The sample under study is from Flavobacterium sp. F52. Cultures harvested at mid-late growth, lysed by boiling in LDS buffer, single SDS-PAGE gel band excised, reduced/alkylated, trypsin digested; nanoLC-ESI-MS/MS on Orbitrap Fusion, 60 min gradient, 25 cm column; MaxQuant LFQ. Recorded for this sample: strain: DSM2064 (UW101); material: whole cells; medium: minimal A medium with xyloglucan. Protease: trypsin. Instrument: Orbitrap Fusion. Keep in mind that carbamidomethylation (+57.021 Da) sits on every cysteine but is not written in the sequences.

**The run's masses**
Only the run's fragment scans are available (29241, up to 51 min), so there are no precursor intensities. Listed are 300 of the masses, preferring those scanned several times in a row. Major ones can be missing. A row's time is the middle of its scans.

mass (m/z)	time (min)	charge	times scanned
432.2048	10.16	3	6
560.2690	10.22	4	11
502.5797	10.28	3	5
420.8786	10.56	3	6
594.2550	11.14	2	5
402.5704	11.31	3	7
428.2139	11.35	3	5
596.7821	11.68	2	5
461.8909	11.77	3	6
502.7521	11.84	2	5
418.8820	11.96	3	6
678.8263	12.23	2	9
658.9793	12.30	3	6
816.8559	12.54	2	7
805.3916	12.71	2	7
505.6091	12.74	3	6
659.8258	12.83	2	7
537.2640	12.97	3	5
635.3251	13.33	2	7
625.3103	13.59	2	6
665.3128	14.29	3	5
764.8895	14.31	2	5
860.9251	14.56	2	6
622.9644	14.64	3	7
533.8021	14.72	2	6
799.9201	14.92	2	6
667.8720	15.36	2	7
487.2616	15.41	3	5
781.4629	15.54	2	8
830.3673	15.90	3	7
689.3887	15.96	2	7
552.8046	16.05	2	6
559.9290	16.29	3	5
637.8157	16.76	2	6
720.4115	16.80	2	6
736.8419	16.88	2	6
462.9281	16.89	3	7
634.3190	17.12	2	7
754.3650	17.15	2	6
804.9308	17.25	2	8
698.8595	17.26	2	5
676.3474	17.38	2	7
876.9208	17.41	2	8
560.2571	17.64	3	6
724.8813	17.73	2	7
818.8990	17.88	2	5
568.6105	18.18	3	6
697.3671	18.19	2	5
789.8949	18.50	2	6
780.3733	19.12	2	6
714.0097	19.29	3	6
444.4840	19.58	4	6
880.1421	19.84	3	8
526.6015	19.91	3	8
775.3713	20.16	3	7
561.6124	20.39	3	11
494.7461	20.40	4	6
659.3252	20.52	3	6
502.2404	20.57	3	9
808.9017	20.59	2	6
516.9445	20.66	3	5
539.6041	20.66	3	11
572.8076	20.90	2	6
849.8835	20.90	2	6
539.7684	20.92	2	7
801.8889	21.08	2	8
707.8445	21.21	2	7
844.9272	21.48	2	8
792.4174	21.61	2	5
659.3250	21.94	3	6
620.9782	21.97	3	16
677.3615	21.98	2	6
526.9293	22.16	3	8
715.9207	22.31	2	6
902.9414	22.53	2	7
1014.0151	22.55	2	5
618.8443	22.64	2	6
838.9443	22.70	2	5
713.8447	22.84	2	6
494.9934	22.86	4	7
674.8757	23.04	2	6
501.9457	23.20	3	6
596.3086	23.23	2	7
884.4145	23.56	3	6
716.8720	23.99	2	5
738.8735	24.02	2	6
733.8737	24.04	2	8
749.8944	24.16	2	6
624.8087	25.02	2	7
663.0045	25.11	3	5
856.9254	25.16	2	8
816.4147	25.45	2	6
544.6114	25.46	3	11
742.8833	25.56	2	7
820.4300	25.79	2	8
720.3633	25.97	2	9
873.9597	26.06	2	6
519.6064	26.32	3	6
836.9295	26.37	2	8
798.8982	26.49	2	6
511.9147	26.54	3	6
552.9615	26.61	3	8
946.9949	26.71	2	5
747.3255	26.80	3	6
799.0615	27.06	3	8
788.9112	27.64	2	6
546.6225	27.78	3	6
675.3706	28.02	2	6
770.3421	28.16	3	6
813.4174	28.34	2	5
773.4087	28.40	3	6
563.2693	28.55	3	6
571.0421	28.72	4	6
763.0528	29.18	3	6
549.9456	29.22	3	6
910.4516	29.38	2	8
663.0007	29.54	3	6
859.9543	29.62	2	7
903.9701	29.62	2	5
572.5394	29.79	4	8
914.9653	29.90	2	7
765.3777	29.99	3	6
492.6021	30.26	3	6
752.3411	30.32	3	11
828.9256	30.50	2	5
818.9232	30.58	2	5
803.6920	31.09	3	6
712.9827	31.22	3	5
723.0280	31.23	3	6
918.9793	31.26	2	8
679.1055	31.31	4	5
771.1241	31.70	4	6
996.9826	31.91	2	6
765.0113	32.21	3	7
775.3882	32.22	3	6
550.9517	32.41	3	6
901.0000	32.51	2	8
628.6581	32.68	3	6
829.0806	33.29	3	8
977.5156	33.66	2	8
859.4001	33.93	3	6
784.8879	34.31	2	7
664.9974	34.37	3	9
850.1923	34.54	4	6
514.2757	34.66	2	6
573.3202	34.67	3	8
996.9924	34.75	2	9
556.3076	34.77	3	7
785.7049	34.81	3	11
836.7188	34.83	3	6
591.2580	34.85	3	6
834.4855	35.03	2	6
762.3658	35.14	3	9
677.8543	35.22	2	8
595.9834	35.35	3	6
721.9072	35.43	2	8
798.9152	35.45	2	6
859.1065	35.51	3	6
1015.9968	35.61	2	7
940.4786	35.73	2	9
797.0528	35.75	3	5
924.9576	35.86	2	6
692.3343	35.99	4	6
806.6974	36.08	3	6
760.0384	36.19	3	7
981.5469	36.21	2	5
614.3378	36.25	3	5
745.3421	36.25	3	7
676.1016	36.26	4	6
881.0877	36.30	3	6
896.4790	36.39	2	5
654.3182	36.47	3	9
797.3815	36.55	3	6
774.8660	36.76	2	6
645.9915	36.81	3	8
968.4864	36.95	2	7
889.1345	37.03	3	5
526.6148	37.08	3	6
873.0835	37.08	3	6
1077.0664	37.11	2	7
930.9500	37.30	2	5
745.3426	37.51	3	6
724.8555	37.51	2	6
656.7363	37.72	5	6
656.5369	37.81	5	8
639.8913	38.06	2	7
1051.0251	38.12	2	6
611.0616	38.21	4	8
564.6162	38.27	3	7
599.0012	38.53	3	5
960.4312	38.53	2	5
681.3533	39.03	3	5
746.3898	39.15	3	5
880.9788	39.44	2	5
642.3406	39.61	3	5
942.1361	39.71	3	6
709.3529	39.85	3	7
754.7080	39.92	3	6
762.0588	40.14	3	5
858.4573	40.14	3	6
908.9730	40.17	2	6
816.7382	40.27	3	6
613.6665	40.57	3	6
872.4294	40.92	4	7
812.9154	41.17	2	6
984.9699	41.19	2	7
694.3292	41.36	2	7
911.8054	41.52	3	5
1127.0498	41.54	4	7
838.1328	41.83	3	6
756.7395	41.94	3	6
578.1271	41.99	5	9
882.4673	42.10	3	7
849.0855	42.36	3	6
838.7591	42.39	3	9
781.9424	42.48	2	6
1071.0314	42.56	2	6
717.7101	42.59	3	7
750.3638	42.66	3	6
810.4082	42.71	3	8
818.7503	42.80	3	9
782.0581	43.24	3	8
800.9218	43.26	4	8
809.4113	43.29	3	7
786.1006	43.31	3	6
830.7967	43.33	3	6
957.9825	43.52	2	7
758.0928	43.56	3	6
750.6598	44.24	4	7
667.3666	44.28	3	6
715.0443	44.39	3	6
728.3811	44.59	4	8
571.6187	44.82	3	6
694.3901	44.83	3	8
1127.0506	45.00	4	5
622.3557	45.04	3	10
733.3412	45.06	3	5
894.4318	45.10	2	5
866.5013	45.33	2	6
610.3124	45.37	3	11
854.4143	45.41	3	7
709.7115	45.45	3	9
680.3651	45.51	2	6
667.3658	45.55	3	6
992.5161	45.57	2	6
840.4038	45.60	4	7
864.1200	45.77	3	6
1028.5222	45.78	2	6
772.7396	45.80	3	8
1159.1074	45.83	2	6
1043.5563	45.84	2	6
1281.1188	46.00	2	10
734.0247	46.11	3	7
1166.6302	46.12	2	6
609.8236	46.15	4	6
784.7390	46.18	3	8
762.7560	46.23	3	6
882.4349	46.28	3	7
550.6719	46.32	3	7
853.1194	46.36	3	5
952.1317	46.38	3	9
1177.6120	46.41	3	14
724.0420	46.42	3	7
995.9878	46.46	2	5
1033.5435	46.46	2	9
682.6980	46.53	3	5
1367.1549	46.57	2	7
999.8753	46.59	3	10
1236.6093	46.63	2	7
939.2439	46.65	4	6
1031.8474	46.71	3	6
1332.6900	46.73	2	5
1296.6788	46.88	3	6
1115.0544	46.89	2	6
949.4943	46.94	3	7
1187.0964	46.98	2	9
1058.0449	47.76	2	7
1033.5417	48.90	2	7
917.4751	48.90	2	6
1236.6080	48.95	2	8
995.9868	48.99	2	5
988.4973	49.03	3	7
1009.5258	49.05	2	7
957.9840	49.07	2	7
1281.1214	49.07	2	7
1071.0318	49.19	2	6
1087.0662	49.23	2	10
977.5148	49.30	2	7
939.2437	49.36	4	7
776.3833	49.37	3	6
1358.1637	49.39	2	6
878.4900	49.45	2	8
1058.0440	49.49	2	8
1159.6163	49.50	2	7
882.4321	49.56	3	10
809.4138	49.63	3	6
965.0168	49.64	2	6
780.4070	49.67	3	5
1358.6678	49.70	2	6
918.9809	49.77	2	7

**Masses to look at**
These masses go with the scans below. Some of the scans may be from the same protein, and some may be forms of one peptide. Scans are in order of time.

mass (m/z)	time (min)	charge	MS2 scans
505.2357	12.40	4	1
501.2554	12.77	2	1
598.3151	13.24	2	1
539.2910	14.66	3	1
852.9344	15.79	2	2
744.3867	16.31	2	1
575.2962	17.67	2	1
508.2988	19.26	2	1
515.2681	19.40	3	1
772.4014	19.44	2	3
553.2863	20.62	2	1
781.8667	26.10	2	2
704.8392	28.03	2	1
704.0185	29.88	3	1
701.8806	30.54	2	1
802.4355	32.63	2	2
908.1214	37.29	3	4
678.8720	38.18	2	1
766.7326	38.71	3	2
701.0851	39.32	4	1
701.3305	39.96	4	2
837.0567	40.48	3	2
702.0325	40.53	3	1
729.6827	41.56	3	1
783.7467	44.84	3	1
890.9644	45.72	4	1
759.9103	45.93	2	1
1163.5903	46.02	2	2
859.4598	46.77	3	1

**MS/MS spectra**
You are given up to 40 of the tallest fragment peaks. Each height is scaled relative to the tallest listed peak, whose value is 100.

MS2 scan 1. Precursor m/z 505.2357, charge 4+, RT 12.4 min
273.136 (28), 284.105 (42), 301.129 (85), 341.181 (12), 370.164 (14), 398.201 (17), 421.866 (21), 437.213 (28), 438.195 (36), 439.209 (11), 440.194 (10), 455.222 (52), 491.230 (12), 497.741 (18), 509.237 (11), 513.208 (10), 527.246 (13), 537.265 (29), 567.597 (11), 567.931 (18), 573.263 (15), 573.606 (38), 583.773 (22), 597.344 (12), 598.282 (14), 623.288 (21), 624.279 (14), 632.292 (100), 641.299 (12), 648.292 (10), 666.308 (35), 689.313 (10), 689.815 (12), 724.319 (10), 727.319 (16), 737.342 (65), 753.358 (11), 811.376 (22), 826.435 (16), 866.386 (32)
Possible sequences:
1. YHPDKNPGDKEAEENFK, probability 99%
Source protein: Chaperone protein DnaJ (dnaJ, A0A444W497, Flavobacterium anhuiense)
Marked peaks: 273.136: a(2), 301.129: b(2), 341.181: PDK internal, 398.201: PGDK internal, 421.866: y(11)^3+, 455.222: PDKN internal, 497.741: y(8)^2+, 513.208: b(4), 527.246: PGDKE internal, 537.265: y(4), 573.263: y(15)^3+, 583.773: y(10)^2+, 598.282: PGDKEA internal, 623.288: b(5)-H2O, 624.279: b(5)-NH3, 632.292: y(11)^2+, 641.299: b(5), 648.292: y(5)-H2O, 666.308: y(5), 689.313: y(12)^2+, 689.815: y(12)^2+ iso1, 737.342: y(6), 753.358: y(13)^2+, 866.386: y(7)

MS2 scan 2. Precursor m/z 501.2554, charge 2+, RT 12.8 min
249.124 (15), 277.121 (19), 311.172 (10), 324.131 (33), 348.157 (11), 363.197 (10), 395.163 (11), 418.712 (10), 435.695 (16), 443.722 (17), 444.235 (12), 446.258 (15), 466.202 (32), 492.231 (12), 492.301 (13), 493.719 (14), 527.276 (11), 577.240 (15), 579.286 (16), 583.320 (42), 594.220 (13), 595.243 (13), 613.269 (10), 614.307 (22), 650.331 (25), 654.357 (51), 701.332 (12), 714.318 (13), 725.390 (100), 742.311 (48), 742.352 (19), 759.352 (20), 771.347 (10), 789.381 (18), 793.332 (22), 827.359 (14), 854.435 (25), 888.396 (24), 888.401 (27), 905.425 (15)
Possible sequences:
1. FEAAHGEIK, probability 99%
Source protein: DUF3467 domain containing protein (NU08_1193, A0A444W169, Flavobacterium anhuiense)
Marked peaks: 249.124: a(2), 277.121: b(2), 324.131: HGE internal, 348.157: b(3), 363.197: y(7)^2+, 395.163: AHGE internal, 418.712: y(8)-H2O^2+, 446.258: y(4), 583.320: y(5), 613.269: b(6), 654.357: y(6), 714.318: a(7), 725.390: y(7), 742.311: b(7), 854.435: y(8)

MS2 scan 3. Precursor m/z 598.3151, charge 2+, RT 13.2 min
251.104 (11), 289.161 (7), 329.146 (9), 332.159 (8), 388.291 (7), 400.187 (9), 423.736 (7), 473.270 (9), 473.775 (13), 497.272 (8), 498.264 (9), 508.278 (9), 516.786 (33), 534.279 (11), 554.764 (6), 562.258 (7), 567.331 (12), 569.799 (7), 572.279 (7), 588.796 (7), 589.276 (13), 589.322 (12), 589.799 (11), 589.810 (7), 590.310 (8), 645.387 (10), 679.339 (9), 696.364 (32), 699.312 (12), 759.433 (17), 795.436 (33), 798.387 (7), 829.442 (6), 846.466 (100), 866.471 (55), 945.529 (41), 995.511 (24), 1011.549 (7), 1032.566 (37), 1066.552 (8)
Possible sequences:
1. YSVSNEQLKK, probability 99%
Source protein: RNA polymerase sigma 54 subunit RpoN (NU08_1593, A0A444W068, Flavobacterium anhuiense)
Marked peaks: 251.104: b(2), 332.159: b(3)-H2O, 388.291: y(3), 423.736: y(7)^2+, 473.270: y(8)^2+, 508.278: y(9)-NH3^2+, 516.786: y(9)^2+, 645.387: y(5), 759.433: y(6), 829.442: y(7)-NH3, 846.466: y(7), 945.529: y(8), 1032.566: y(9)
Likely also present: GAAEAVEYTKR, charge 2, m/z 597.81; its peaks: 329.146: b(4), 696.364: y(5), 795.436: y(6), 866.471: y(7), 995.511: y(8), 1066.552: y(9)

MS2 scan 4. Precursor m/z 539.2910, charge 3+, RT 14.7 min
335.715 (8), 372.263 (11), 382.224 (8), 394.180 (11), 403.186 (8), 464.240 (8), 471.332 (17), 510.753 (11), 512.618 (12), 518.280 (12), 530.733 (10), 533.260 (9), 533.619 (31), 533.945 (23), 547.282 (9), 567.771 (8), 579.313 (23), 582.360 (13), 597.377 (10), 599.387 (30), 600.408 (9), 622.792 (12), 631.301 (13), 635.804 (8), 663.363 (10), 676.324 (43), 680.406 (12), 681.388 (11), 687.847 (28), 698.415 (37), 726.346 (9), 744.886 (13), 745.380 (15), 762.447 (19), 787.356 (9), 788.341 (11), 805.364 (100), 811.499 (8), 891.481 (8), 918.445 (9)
Possible sequences:
1. KILQNTIEEEDKR, probability 99%
Source protein: RNA polymerase sigma 54 subunit RpoN (NU08_1593, A0A444W068, Flavobacterium anhuiense)
Marked peaks: 394.180: y(6)-H2O^2+, 403.186: y(6)^2+, 533.619: prec-NH3^3+, 547.282: y(4), 597.377: b(5), 622.792: y(10)-NH3^2+, 631.301: y(10)^2+, 676.324: y(5), 680.406: b(6)-H2O, 681.388: b(6)-NH3, 687.847: y(11)^2+, 698.415: b(6), 787.356: y(6)-H2O, 788.341: y(6)-NH3, 805.364: y(6), 811.499: b(7), 918.445: y(7)

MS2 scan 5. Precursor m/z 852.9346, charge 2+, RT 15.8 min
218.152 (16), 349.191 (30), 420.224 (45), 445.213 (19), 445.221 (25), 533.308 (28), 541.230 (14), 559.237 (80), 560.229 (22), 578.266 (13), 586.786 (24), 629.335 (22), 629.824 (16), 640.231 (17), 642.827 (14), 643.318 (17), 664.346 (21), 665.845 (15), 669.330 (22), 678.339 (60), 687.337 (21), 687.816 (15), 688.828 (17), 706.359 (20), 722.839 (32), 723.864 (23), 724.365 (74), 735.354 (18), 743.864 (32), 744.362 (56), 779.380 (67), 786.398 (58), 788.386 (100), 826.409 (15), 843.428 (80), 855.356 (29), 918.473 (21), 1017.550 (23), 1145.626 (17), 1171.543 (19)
Possible sequences: no reliable match
A peptide near this m/z would explain some peaks: KEGEDKVQEQIAMAK, charge 2, m/z 852.43; its peaks: 218.152: y(2), 349.191: y(3), 420.224: y(4), 533.308: y(5), 559.237: b(5), 786.398: b(7), 918.473: y(8)

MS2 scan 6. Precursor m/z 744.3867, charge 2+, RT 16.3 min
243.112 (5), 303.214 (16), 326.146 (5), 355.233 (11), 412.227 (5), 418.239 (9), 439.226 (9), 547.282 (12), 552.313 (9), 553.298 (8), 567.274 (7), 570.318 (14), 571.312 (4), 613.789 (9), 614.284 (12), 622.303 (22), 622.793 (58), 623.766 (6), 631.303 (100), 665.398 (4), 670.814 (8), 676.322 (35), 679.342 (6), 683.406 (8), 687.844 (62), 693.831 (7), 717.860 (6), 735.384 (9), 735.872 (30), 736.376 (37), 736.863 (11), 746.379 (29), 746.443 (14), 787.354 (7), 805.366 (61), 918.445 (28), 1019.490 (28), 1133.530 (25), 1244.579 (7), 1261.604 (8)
Against scan 4, this peptide measures about 128.09 Da lighter. The peaks in common include that scan's y(4), y(5), y(6), y(7), y(10)^2+ and y(11)^2+. Shifted by that mass: that scan's b(6) to 570.318 (b(5) here), b(7) to 683.406 (b(6) here).
Possible sequences:
1. ILQNTIEEEDKR, probability 99%
Source protein: RNA polymerase sigma 54 subunit RpoN (NU08_1593, A0A444W068, Flavobacterium anhuiense)
Marked peaks: 303.214: y(2), 355.233: b(3), 418.239: y(3), 547.282: y(4), 552.313: b(5)-H2O, 553.298: b(5)-NH3, 567.274: y(9)^2+, 570.318: b(5), 622.303: y(10)-H2O^2+, 622.793: y(10)-NH3^2+, 631.303: y(10)^2+, 665.398: b(6)-H2O, 676.322: y(5), 683.406: b(6), 687.844: y(11)^2+, 735.384: prec-H2O^2+, 735.872: prec-NH3^2+, 736.376: prec-NH3^2+ iso1, 787.354: y(6)-H2O, 805.366: y(6), 918.445: y(7), 1019.490: y(8), 1133.530: y(9), 1244.579: y(10)-NH3, 1261.604: y(10)

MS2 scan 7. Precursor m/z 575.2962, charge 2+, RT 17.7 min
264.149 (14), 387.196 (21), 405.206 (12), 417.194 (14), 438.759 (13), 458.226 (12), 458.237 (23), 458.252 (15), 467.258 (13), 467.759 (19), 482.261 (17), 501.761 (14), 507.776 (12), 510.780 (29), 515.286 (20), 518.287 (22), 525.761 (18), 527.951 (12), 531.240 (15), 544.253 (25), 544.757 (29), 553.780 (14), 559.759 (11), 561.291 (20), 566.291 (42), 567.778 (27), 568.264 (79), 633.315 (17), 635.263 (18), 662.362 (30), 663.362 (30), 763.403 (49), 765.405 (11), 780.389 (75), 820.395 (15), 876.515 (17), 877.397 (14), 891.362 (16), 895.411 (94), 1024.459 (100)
Possible sequences:
1. ESGLTFKPDR, probability 99%
Source protein: Uncharacterized protein (BB050_04244, A0AAC9D8B8, Flavobacterium anhuiense)
Marked peaks: 387.196: y(3), 438.759: y(7)^2+, 458.252: y(8)-H2O^2+, 467.258: y(8)^2+, 510.780: y(9)^2+, 515.286: y(4), 566.291: prec-H2O^2+, 662.362: y(5), 763.403: b(7)

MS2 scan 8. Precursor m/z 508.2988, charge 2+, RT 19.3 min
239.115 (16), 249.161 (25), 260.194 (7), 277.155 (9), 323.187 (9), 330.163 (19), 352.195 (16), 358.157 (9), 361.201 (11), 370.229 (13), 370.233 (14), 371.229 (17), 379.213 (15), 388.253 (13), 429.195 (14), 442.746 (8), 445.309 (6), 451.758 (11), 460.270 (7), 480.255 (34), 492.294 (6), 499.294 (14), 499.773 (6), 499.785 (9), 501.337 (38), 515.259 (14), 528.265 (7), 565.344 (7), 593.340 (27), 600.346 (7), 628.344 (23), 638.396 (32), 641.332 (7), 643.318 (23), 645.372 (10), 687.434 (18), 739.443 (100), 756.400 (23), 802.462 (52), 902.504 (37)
Possible sequences:
1. LYTHLQIK, probability 99%
Source protein: Holliday junction branch migration complex subunit RuvA (ruvA, A0A444VTV9, Flavobacterium anhuiense)
Marked peaks: 239.115: TH internal, 249.161: a(2), 260.194: y(2), 277.155: b(2), 352.195: THL internal, 370.229: y(6)^2+, 371.229: y(3)-NH3, 388.253: y(3), 442.746: y(7)-H2O^2+, 451.758: y(7)^2+, 480.255: THLQ internal, 492.294: HLQI internal, 499.294: prec-H2O^2+, 499.785: prec-NH3^2+, 501.337: y(4), 515.259: b(4), 600.346: a(5), 628.344: b(5), 638.396: y(5), 739.443: y(6), 756.400: b(6), 902.504: y(7)
Likely also present: TLDLEAVKK, charge 2, m/z 508.80; its peaks: 330.163: b(3), 445.309: y(4), 687.434: y(6), 802.462: y(7)

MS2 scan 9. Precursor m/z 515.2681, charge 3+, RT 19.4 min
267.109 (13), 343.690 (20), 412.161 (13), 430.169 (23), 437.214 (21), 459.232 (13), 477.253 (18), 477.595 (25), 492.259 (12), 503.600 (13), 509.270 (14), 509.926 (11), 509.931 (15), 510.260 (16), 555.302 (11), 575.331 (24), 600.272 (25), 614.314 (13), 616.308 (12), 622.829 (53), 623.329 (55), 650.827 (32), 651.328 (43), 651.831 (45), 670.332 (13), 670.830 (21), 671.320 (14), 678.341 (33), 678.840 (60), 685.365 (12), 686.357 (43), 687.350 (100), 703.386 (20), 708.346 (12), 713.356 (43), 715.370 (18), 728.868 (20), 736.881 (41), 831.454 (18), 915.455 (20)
Possible sequences:
1. AVEHYLQQWNKK, probability 99%
Marked peaks: 267.109: EH internal, 343.690: y(5)-NH3^2+, 412.161: EHY-H2O internal, 430.169: EHY internal, 437.214: b(4), 509.270: prec-H2O^3+, 575.331: y(4), 600.272: b(5), 614.314: y(9)-NH3^2+, 622.829: y(9)^2+, 623.329: y(9)^2+ iso1, 678.341: y(10)-H2O^2+, 678.840: y(10)-NH3^2+, 685.365: a(6), 686.357: y(5)-NH3, 687.350: y(10)^2+, 703.386: y(5), 713.356: b(6), 736.881: y(11)^2+, 831.454: y(6)

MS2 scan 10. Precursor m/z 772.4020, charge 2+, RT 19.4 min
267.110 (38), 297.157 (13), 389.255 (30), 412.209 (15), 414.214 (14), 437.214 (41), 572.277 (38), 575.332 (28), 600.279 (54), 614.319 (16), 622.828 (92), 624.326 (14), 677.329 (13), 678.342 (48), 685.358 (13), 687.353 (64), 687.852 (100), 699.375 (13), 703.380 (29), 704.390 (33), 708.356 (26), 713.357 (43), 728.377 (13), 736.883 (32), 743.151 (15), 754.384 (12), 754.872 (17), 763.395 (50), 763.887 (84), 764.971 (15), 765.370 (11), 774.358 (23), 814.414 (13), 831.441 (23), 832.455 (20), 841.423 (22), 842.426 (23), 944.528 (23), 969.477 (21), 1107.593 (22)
The same neutral mass as scan 9, at another charge and at about the same time. Shared peaks include scan 9's b(5), b(6), y(4), y(5), y(6), y(9)^2+, y(10)^2+ and y(11)^2+.
Possible sequences:
1. AVEHYLQQWNKK, probability 99%
Marked peaks: 267.110: EH internal, 389.255: y(3), 412.209: b(7)-H2O^2+, 414.214: HYL internal, 437.214: b(4), 575.332: y(4), 600.279: b(5), 614.319: y(9)-NH3^2+, 622.828: y(9)^2+, 678.342: y(10)-H2O^2+, 687.353: y(10)^2+, 687.852: y(10)^2+ iso1, 703.380: y(5), 713.357: b(6), 728.377: y(11)-NH3^2+, 736.883: y(11)^2+, 763.395: prec-H2O^2+, 763.887: prec-NH3^2+, 814.414: y(6)-NH3, 831.441: y(6), 841.423: b(7), 842.426: b(7) iso1, 944.528: y(7), 969.477: b(8), 1107.593: y(8)

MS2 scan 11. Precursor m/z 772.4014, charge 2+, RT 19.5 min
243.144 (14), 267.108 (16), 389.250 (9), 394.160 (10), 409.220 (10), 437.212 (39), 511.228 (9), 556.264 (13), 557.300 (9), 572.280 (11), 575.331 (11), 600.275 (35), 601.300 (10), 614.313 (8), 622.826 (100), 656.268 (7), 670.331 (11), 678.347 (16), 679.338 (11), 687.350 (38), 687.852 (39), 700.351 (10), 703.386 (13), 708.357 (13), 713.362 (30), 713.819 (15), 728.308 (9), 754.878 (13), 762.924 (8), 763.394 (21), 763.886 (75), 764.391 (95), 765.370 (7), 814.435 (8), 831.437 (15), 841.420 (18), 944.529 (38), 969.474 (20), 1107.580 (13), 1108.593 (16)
The same precursor as scan 10 and at about the same time. Shared peaks include scan 10's y(3), y(4), y(5), y(6), y(7), y(8), y(9)^2+ and y(10)^2+.
Possible sequences:
1. AVEHYLQQWNKK, probability 99%
Marked peaks: 243.144: NK internal, 267.108: EH internal, 389.250: y(3), 409.220: a(4), 437.212: b(4), 572.280: a(5), 575.331: y(4), 600.275: b(5), 614.313: y(9)-NH3^2+, 622.826: y(9)^2+, 678.347: y(10)-H2O^2+, 687.350: y(10)^2+, 687.852: y(10)^2+ iso1, 703.386: y(5), 713.362: b(6), 763.394: prec-H2O^2+, 763.886: prec-NH3^2+, 764.391: prec-NH3^2+ iso1, 831.437: y(6), 841.420: b(7), 944.529: y(7), 969.474: b(8), 1107.580: y(8), 1108.593: y(8) iso1

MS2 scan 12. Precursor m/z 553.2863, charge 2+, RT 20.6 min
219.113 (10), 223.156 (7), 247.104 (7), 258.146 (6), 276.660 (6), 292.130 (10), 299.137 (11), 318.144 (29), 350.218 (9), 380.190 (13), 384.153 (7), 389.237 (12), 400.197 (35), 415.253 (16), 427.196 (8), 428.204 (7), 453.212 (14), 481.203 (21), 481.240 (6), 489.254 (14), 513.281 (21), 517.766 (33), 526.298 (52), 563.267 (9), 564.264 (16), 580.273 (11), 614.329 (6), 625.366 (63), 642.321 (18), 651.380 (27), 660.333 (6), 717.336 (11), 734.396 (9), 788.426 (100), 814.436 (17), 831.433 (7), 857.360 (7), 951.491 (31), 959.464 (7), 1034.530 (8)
Possible sequences: unassigned

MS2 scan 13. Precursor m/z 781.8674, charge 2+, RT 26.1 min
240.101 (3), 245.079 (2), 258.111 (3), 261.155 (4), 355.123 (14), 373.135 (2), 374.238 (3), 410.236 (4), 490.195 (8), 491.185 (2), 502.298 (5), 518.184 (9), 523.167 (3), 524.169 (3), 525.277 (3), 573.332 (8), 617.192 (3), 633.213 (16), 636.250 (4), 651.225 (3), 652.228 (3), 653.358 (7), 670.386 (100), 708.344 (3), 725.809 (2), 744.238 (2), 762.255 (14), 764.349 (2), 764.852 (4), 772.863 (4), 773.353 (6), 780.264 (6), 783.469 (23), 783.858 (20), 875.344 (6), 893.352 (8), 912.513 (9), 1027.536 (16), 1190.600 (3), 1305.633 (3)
Possible sequences:
1. EQDYDELPAQINK, probability 99%
Marked peaks: 240.101: b(2)-H2O, 258.111: b(2), 261.155: y(2), 355.123: b(3)-H2O, 373.135: b(3), 374.238: y(3), 410.236: LPAQ internal, 502.298: y(4), 518.184: b(4)-H2O, 523.167: DYDE internal, 573.332: y(5), 633.213: b(5)-H2O, 651.225: b(5), 653.358: y(6)-NH3, 670.386: y(6), 708.344: y(12)-H2O^2+, 762.255: b(6)-H2O, 772.863: prec-H2O^2+, 773.353: prec-NH3^2+, 780.264: b(6), 783.469: y(7), 875.344: b(7)-H2O, 893.352: b(7), 912.513: y(8), 1027.536: y(9), 1190.600: y(10), 1305.633: y(11)

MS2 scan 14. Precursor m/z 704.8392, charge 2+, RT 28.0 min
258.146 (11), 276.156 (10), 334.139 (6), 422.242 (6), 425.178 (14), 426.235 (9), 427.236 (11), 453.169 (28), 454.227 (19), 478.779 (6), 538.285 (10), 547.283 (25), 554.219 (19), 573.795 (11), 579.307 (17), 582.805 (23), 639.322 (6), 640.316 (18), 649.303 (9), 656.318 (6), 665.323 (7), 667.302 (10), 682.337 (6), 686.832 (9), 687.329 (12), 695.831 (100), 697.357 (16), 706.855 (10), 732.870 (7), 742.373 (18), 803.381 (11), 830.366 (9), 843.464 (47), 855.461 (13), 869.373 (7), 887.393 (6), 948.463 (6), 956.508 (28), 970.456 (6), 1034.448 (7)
Possible sequences:
1. EDAHTLYGFVEK, probability 99%
Source protein: Holliday junction branch migration complex subunit RuvA (ruvA, A0A444VTV9, Flavobacterium anhuiense)
Marked peaks: 258.146: y(2)-H2O, 276.156: y(2), 425.178: a(4), 453.169: b(4), 538.285: y(9)-H2O^2+, 547.283: y(9)^2+, 554.219: b(5), 573.795: y(10)-H2O^2+, 579.307: y(5), 582.805: y(10)^2+, 640.316: y(11)^2+, 649.303: b(6)-H2O, 667.302: b(6), 695.831: prec-H2O^2+, 742.373: y(6), 830.366: b(7), 855.461: y(7), 869.373: b(8)-H2O, 887.393: b(8), 956.508: y(8), 1034.448: b(9)

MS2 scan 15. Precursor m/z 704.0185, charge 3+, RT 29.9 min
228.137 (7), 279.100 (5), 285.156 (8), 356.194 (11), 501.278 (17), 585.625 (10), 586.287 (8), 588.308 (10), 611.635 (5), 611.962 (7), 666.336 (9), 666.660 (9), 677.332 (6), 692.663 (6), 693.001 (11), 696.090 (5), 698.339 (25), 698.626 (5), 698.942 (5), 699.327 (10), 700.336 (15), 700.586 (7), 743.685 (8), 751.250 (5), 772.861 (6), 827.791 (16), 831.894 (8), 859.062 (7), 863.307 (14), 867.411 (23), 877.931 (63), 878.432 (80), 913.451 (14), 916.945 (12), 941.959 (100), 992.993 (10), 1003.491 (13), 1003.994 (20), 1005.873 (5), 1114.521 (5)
Possible sequences:
1. NLGAPINSNKDDFTYVVDK, probability 60%
Marked peaks: 228.137: b(2), 285.156: b(3), 356.194: b(4), 698.339: prec-NH3^3+, 772.861: y(13)^2+, 877.931: y(15)^2+, 878.432: y(15)^2+ iso1, 913.451: y(16)^2+, 941.959: y(17)^2+

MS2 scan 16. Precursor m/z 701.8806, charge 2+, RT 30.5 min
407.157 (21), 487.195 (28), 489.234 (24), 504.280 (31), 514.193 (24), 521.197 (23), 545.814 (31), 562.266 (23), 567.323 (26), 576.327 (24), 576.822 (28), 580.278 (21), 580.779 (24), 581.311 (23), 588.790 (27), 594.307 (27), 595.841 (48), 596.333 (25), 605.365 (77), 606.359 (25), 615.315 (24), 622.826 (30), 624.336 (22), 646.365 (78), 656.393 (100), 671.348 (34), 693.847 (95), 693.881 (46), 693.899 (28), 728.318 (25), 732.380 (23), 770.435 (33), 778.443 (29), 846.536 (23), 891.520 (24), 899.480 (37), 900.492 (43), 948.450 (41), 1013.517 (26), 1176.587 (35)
Possible sequences:
1. IIYNENPLEVAK, probability 90%
Source protein: 1-(5-phosphoribosyl)-5-[(5-phosphoribosylamino)methylideneamino] imidazole-4-carboxamide isomerase (hisA, A0AAC9D2P2, Flavobacterium anhuiense)
Marked peaks: 504.280: b(4), 521.197: YNEN internal, 580.278: y(10)-NH3^2+, 580.779: y(10)-NH3^2+ iso1, 588.790: y(10)^2+, 615.315: b(5)-H2O, 656.393: y(6), 770.435: y(7), 899.480: y(8), 1013.517: y(9), 1176.587: y(10)

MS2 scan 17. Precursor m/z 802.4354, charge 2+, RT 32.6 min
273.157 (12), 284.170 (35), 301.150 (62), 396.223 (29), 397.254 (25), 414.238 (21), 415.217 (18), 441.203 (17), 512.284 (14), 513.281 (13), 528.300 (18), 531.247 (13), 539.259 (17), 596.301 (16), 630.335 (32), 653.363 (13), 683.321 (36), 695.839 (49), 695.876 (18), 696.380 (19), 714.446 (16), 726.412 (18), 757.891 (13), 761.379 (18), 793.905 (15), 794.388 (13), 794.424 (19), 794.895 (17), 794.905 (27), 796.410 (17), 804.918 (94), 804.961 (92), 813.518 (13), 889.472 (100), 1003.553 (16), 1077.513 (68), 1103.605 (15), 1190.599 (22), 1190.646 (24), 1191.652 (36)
Possible sequences:
1. VNSISTIYTLDIHK, probability 99%
Marked peaks: 273.157: a(3), 284.170: y(2), 301.150: b(3), 396.223: b(4)-H2O, 397.254: y(3), 414.238: b(4), 512.284: y(4), 695.876: y(12)^2+, 696.380: y(12)^2+ iso1, 726.412: y(6), 889.472: y(7), 1103.605: y(9), 1190.599: b(11)-NH3, 1190.646: y(10)
Likely also present: TIAELSQTMAQFHK, charge 2, m/z 802.91; its peaks: 415.217: b(4), 528.300: b(5), 630.335: y(5), 1077.513: y(9)

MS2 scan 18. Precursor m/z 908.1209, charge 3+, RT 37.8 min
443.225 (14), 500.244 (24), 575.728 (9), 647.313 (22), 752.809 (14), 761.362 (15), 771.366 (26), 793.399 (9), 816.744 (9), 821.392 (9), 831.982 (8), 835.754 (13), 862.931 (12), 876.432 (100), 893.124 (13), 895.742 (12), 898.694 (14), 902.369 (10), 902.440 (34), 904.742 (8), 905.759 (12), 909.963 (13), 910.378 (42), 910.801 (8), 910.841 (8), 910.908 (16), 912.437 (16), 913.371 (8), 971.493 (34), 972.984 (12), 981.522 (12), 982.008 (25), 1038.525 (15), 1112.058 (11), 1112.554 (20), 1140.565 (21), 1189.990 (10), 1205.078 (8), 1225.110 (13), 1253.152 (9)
Possible sequences:
1. FEAAHGEIKETEQAPIPLNFGPAGQA, probability 90%
Source protein: DUF3467 domain containing protein (NU08_1193, A0A444W169, Flavobacterium anhuiense)
Marked peaks: 443.225: y(5), 500.244: y(6), 647.313: y(7), 761.362: y(8), 771.366: b(14)^2+, 876.432: b(16)^2+, 902.440: prec-NH3^3+, 971.493: y(10), 972.984: b(18)-NH3^2+, 982.008: y(19)-H2O^2+, 1038.525: b(19)^2+, 1112.058: b(20)^2+, 1112.554: b(20)^2+ iso1, 1140.565: b(21)^2+

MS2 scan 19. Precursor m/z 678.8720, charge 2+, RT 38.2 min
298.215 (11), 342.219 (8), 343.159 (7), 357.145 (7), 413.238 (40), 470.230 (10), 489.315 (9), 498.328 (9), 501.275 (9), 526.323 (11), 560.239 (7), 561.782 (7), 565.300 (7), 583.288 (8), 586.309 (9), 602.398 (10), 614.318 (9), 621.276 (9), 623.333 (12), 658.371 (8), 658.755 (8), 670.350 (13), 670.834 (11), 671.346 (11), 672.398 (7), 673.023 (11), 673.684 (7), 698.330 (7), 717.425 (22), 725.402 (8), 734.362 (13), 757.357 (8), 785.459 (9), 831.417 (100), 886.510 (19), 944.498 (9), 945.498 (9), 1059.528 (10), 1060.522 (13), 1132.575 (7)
Possible sequences:
1. AILDLPLGNTDSK, probability 90%
Source protein: N5-carboxyaminoimidazole ribonucleotide synthase (purK, A0AAC9D476, Flavobacterium anhuiense)
Marked peaks: 298.215: b(3), 413.238: b(4), 498.328: a(5), 526.323: b(5), 621.276: y(6), 670.350: prec-NH3^2+, 734.362: y(7), 831.417: y(8), 944.498: y(9), 945.498: y(9) iso1, 1059.528: y(10)

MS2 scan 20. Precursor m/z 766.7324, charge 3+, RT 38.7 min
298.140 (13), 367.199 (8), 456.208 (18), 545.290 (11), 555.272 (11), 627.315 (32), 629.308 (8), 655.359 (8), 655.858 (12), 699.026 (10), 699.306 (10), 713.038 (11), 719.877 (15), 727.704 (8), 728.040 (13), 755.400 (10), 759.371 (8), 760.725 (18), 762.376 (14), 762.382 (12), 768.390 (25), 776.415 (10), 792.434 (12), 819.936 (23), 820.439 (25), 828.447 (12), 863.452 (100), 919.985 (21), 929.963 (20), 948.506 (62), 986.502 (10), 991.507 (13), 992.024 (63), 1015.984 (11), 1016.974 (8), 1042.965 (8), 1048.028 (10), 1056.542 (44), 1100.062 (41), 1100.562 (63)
Possible sequences:
1. VSESGISSIEAIQELKPYGYK, probability 99%
Source protein: Indole-3-glycerol phosphate synthase (trpC, A0AAC9GIX7, Flavobacterium anhuiense)
Marked peaks: 298.140: b(3)-H2O, 367.199: y(3), 555.272: b(6)-H2O, 627.315: y(5), 655.359: y(11)^2+, 655.858: y(11)^2+ iso1, 719.877: y(12)^2+, 755.400: y(6), 760.725: prec-H2O^3+, 776.415: y(13)^2+, 819.936: y(14)^2+, 820.439: y(14)^2+ iso1, 863.452: y(15)^2+, 919.985: y(16)^2+, 948.506: y(17)^2+, 986.502: b(19)-NH3^2+, 992.024: y(18)^2+, 1048.028: y(19)-NH3^2+, 1056.542: y(19)^2+, 1100.062: y(20)^2+, 1100.562: y(20)^2+ iso1

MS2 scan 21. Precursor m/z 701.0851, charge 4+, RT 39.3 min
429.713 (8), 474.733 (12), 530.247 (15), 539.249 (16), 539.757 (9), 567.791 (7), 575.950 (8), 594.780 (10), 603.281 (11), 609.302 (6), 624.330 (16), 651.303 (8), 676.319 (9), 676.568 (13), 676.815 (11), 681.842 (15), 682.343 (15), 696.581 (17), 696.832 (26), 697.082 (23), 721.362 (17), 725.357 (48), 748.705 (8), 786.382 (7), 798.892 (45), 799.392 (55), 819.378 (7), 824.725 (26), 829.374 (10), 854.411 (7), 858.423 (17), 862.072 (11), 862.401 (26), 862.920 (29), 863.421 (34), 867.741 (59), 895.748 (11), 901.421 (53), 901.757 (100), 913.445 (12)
Possible sequences:
1. VTEDNRNFTQFSDLYIHNGDFLR, probability 99%
Marked peaks: 429.713: y(7)^2+, 530.247: b(9)-H2O^2+, 539.249: b(9)^2+, 567.791: y(9)^2+, 603.281: b(10)^2+, 609.302: y(15)^3+, 624.330: y(10)^2+, 676.319: y(22)^4+, 676.568: y(22)^4+ iso1, 676.815: b(11)^2+, 681.842: y(11)^2+, 682.343: y(11)^2+ iso1, 696.581: prec-H2O^4+, 696.832: prec-NH3^4+, 697.082: prec-NH3^4+ iso1, 721.362: y(6), 725.357: y(12)^2+, 786.382: y(19)^3+, 798.892: y(13)^2+, 799.392: y(13)^2+ iso1, 824.725: y(20)^3+, 829.374: b(7), 854.411: y(14)-NH3^2+, 858.423: y(7), 862.920: y(14)^2+, 863.421: y(14)^2+ iso1, 867.741: y(21)^3+, 901.421: y(22)^3+, 901.757: y(22)^3+ iso1, 913.445: y(15)^2+

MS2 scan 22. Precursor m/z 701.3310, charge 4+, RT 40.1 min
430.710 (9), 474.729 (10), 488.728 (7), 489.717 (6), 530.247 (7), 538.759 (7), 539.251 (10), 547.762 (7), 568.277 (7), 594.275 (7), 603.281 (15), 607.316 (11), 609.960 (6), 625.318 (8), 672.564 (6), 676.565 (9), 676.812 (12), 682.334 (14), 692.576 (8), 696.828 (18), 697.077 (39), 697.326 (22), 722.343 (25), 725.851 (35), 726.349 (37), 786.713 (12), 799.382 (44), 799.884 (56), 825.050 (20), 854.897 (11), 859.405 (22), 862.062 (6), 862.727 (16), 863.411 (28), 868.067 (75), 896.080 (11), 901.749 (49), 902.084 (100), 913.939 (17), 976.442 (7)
Against scan 21, the neutral mass is about 0.98 Da heavier. Shared peaks include scan 21's b(9)^2+, b(10)^2+ and b(11)^2+. Moved by the same mass, divided by the ion's charge: that scan's y(6) to 722.343, y(7) to 859.405, y(9)^2+ to 568.277, y(11)^2+ to 682.334, y(12)^2+ to 725.851.
Possible sequences:
1. VTEDNRNFTQFSDLYIHN(deam)GDFLR, probability 98%
Marked peaks: 488.728: b(8)^2+, 530.247: b(9)-H2O^2+, 539.251: b(9)^2+, 568.277: y(9)^2+, 594.275: b(10)-H2O^2+, 603.281: b(10)^2+, 607.316: y(5), 676.565: y(22)^4+, 676.812: b(11)^2+, 682.334: y(11)^2+, 696.828: prec-H2O^4+, 697.077: prec-NH3^4+, 697.326: b(6)-H2O, 722.343: y(6), 725.851: y(12)^2+, 726.349: y(12)^2+ iso1, 786.713: y(19)^3+, 799.382: y(13)^2+, 799.884: y(13)^2+ iso1, 825.050: y(20)^3+, 854.897: y(14)-NH3^2+, 859.405: y(7), 863.411: y(14)^2+, 868.067: y(21)^3+, 901.749: y(22)^3+, 902.084: y(22)^3+ iso1, 913.939: y(15)^2+, 976.442: b(8)

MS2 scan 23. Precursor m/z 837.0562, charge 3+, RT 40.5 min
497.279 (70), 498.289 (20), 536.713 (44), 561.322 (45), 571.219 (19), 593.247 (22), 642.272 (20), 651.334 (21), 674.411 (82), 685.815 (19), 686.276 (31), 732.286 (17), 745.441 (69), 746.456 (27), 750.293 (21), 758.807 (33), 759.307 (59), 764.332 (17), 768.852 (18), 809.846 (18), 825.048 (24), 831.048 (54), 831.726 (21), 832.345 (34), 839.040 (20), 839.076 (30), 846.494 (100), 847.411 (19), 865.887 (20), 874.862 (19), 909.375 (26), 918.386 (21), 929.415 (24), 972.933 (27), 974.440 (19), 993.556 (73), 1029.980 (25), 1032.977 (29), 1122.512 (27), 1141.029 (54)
Possible sequences:
1. EVSEERPDENDSEFTAILDSVK, probability 90%
Marked peaks: 497.279: y(9)^2+, 561.322: y(5), 593.247: b(10)^2+, 674.411: y(6), 745.441: y(7), 750.293: b(13)-NH3^2+, 758.807: b(13)^2+, 759.307: b(13)^2+ iso1, 831.048: prec-H2O^3+, 832.345: b(14)^2+, 846.494: y(8), 909.375: b(16)-H2O^2+, 918.386: b(16)^2+, 993.556: y(9), 1032.977: y(18)^2+, 1141.029: y(20)^2+

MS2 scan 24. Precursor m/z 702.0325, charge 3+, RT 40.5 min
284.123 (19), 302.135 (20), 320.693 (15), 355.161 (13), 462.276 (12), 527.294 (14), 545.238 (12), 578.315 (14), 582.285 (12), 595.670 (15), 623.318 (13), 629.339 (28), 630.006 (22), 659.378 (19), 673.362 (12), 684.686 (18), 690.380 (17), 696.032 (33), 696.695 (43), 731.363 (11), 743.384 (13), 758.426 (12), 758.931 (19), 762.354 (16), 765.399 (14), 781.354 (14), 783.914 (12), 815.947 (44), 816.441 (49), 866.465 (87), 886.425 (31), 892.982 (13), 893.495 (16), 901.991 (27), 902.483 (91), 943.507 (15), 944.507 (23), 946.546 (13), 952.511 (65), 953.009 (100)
Possible sequences:
1. AETATDAQGLLSQKLDAMLK, probability 90%
Marked peaks: 284.123: b(3)-H2O, 302.135: b(3), 355.161: b(4)-H2O, 462.276: y(4), 673.362: y(6)-NH3, 690.380: y(6), 696.032: prec-H2O^3+, 758.426: y(14)^2+, 758.931: y(14)^2+ iso1, 815.947: y(15)^2+, 816.441: y(15)^2+ iso1, 866.465: y(16)^2+, 892.982: y(17)-H2O^2+, 901.991: y(17)^2+, 943.507: y(18)-H2O^2+, 946.546: y(8), 952.511: y(18)^2+, 953.009: y(18)^2+ iso1

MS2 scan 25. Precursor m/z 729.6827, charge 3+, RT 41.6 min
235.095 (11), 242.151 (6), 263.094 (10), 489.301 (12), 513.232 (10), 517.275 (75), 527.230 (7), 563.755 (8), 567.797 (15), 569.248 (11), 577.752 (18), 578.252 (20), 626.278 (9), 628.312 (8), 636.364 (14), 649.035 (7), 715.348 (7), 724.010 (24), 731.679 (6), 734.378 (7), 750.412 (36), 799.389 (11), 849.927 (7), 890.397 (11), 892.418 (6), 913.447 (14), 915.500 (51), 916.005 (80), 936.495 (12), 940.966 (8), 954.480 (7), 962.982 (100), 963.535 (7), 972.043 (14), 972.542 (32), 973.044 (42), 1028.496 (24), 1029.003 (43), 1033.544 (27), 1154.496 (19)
Possible sequences:
1. MMVEVHYYTPWNFAGLTK, probability 99%
Marked peaks: 235.095: a(2), 242.151: AGL internal, 489.301: y(5), 517.275: y(9)^2+, 527.230: b(8)^2+, 567.797: y(10)^2+, 577.752: b(9)^2+, 578.252: b(9)^2+ iso1, 626.278: b(10)^2+, 636.364: y(6), 724.010: prec-NH3^3+, 750.412: y(7), 799.389: y(13)^2+, 890.397: b(7), 913.447: y(15)^2+, 936.495: y(8), 962.982: y(16)^2+, 1028.496: y(17)^2+, 1029.003: y(17)^2+ iso1, 1033.544: y(9), 1154.496: b(9)

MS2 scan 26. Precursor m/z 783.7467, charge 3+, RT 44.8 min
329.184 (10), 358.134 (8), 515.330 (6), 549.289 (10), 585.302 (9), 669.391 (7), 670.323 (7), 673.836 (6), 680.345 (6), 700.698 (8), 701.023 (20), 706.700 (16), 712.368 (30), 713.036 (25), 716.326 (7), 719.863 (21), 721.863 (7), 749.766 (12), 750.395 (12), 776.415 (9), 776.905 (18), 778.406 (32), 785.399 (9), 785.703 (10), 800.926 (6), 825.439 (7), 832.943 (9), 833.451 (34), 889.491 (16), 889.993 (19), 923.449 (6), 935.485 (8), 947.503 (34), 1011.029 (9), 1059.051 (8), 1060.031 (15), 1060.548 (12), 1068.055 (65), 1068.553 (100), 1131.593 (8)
Possible sequences:
1. TINQDLLIFNIESWLAHHGK, probability 90%
Source protein: Homoserine O-acetyltransferase (metX, A0AAC9GH97, Flavobacterium anhuiense)
Marked peaks: 329.184: b(3), 358.134: NQD internal, 549.289: y(5), 712.368: y(18)^3+, 719.863: y(12)^2+, 776.415: y(13)^2+, 832.943: y(14)^2+, 889.491: y(15)^2+, 889.993: y(15)^2+ iso1, 935.485: y(8), 1011.029: y(17)^2+, 1059.051: y(18)-H2O^2+, 1068.055: y(18)^2+, 1068.553: y(18)^2+ iso1

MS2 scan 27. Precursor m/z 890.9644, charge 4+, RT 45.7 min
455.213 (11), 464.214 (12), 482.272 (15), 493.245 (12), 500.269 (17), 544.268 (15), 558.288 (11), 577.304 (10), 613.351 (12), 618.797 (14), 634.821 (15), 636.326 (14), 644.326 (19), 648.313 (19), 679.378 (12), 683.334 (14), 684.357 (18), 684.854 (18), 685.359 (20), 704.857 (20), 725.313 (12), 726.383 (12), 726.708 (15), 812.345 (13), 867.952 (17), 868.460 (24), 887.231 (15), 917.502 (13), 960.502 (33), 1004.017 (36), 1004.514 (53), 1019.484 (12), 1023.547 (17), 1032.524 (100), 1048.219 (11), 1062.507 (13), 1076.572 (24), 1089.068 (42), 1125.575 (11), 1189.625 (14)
Possible sequences: no reliable match

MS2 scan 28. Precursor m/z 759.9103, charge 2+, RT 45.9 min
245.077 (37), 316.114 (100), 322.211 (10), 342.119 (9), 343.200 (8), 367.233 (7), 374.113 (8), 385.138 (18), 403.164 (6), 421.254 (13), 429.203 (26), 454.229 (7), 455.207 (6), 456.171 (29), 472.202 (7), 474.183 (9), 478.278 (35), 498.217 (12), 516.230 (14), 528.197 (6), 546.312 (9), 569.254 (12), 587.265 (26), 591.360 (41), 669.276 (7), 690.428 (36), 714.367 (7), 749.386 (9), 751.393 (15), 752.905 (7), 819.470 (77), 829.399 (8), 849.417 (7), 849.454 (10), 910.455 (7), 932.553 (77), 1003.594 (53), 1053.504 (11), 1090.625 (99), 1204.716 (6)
Possible sequences:
1. DEALSALEVLGFVR, probability 99%
Source protein: Holliday junction branch migration complex subunit RuvA (ruvA, A0A444VTV9, Flavobacterium anhuiense)
Marked peaks: 245.077: b(2), 316.114: b(3), 343.200: ALSA internal, 421.254: y(3), 429.203: b(4), 478.278: y(4), 498.217: b(5)-H2O, 516.230: b(5), 569.254: b(6)-H2O, 587.265: b(6), 591.360: y(5), 690.428: y(6), 751.393: prec-NH3^2+, 819.470: y(7), 829.399: b(8), 910.455: b(9)-H2O, 932.553: y(8), 1003.594: y(9), 1090.625: y(10)

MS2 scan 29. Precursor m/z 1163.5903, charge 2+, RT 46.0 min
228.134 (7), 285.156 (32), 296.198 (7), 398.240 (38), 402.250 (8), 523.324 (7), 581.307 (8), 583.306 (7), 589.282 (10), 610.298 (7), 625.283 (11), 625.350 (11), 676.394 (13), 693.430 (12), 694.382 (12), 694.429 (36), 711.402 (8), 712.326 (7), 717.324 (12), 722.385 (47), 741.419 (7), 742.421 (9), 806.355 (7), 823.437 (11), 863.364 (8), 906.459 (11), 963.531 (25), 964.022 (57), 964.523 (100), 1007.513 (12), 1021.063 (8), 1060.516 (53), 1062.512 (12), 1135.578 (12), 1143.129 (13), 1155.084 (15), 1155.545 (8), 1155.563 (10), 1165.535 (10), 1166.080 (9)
Possible sequences:
1. VFAQYLTTTQIPVFEYMFK, probability 60%
Source protein: Aminopeptidase N (pepN_4, A0AAC9GJZ6, Flavobacterium anhuiense), if the peptide is right
Marked peaks: 717.324: y(5), 722.385: b(6), 823.437: b(7), 906.459: b(8)-H2O, 1007.513: b(9)-H2O, 1060.516: y(8), 1135.578: b(10)-H2O, 1155.084: prec-NH3^2+

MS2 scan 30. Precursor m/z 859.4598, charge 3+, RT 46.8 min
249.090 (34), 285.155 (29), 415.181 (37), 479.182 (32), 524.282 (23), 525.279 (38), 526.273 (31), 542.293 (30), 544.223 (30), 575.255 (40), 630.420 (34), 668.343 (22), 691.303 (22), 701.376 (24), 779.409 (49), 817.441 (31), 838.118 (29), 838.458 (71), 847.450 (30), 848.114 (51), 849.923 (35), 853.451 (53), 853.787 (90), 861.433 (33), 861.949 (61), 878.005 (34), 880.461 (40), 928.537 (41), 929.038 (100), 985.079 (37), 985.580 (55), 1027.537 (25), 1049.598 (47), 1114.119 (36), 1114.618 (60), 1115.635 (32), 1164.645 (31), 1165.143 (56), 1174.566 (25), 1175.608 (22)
Possible sequences:
1. M(ox)TTEELTNNVLLALDEIRPFLK, probability 90%
Marked peaks: 249.090: b(2), 415.181: b(4)-CH4SO, 479.182: b(4), 544.223: b(5)-CH4SO, 853.451: prec-H2O^3+, 853.787: prec-NH3^3+, 878.005: y(15)^2+, 928.537: y(16)^2+, 985.079: y(17)^2+, 985.580: y(17)^2+ iso1, 1049.598: y(18)^2+, 1114.119: y(19)^2+, 1114.618: y(19)^2+ iso1, 1164.645: y(20)^2+, 1165.143: y(20)^2+ iso1

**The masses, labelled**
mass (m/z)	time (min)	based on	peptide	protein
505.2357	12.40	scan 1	YHPDKNPGDKEAEENFK	dnaJ
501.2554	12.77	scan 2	FEAAHGEIK	DUF3467 domain containing protein (A0A444W169)
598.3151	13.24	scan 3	YSVSNEQLKK	RNA polymerase sigma 54 subunit RpoN (A0A444W068)
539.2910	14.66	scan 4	KILQNTIEEEDKR	RNA polymerase sigma 54 subunit RpoN (A0A444W068)
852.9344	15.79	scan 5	unlabelled	-
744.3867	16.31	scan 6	ILQNTIEEEDKR	RNA polymerase sigma 54 subunit RpoN (A0A444W068)
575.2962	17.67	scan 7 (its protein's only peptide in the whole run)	ESGLTFKPDR	Uncharacterized protein (A0AAC9D8B8) (rests on one peptide)
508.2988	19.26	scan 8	LYTHLQIK	ruvA
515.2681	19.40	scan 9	AVEHYLQQWNKK	-
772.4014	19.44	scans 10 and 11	AVEHYLQQWNKK	-
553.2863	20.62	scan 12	unlabelled	-
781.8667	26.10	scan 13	EQDYDELPAQINK	-
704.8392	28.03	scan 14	EDAHTLYGFVEK	ruvA
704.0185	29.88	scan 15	NLGAPINSNKDDFTYVVDK (uncertain)	-
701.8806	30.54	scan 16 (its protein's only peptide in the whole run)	IIYNENPLEVAK	hisA (rests on one peptide)
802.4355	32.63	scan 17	VNSISTIYTLDIHK	-
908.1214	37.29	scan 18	FEAAHGEIKETEQAPIPLNFGPAGQA	DUF3467 domain containing protein (A0A444W169)
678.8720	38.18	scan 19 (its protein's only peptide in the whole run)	AILDLPLGNTDSK	purK (rests on one peptide)
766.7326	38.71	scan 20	VSESGISSIEAIQELKPYGYK	trpC
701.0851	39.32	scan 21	VTEDNRNFTQFSDLYIHNGDFLR	-
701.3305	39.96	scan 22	VTEDNRNFTQFSDLYIHN(deam)GDFLR	-
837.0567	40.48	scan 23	EVSEERPDENDSEFTAILDSVK	-
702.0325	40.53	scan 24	AETATDAQGLLSQKLDAMLK	-
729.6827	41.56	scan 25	MMVEVHYYTPWNFAGLTK	-
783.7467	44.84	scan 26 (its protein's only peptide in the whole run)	TINQDLLIFNIESWLAHHGK	metX (rests on one peptide)
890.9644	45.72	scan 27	unlabelled	-
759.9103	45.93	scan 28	DEALSALEVLGFVR	ruvA
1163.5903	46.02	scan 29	VFAQYLTTTQIPVFEYMFK (uncertain)	Aminopeptidase N (A0AAC9GJZ6), if the peptide is right
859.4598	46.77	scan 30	M(ox)TTEELTNNVLLALDEIRPFLK	-

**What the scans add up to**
- Scans 2 and 18: 2 peptides of DUF3467 domain containing protein (NU08_1193, A0A444W169, Flavobacterium anhuiense). These scans cover residues 78-103 of its 103 residues.
- Scans 3, 4 and 6: 3 peptides of RNA polymerase sigma 54 subunit RpoN (NU08_1593, A0A444W068, Flavobacterium anhuiense). These scans cover residues 238-247 and 432-444 of its 486 residues.
- Scans 8, 14 and 28: 3 peptides of Holliday junction branch migration complex subunit RuvA (ruvA, A0A444VTV9, Flavobacterium anhuiense). These scans cover residues 46-65 and 150-163 of its 193 residues.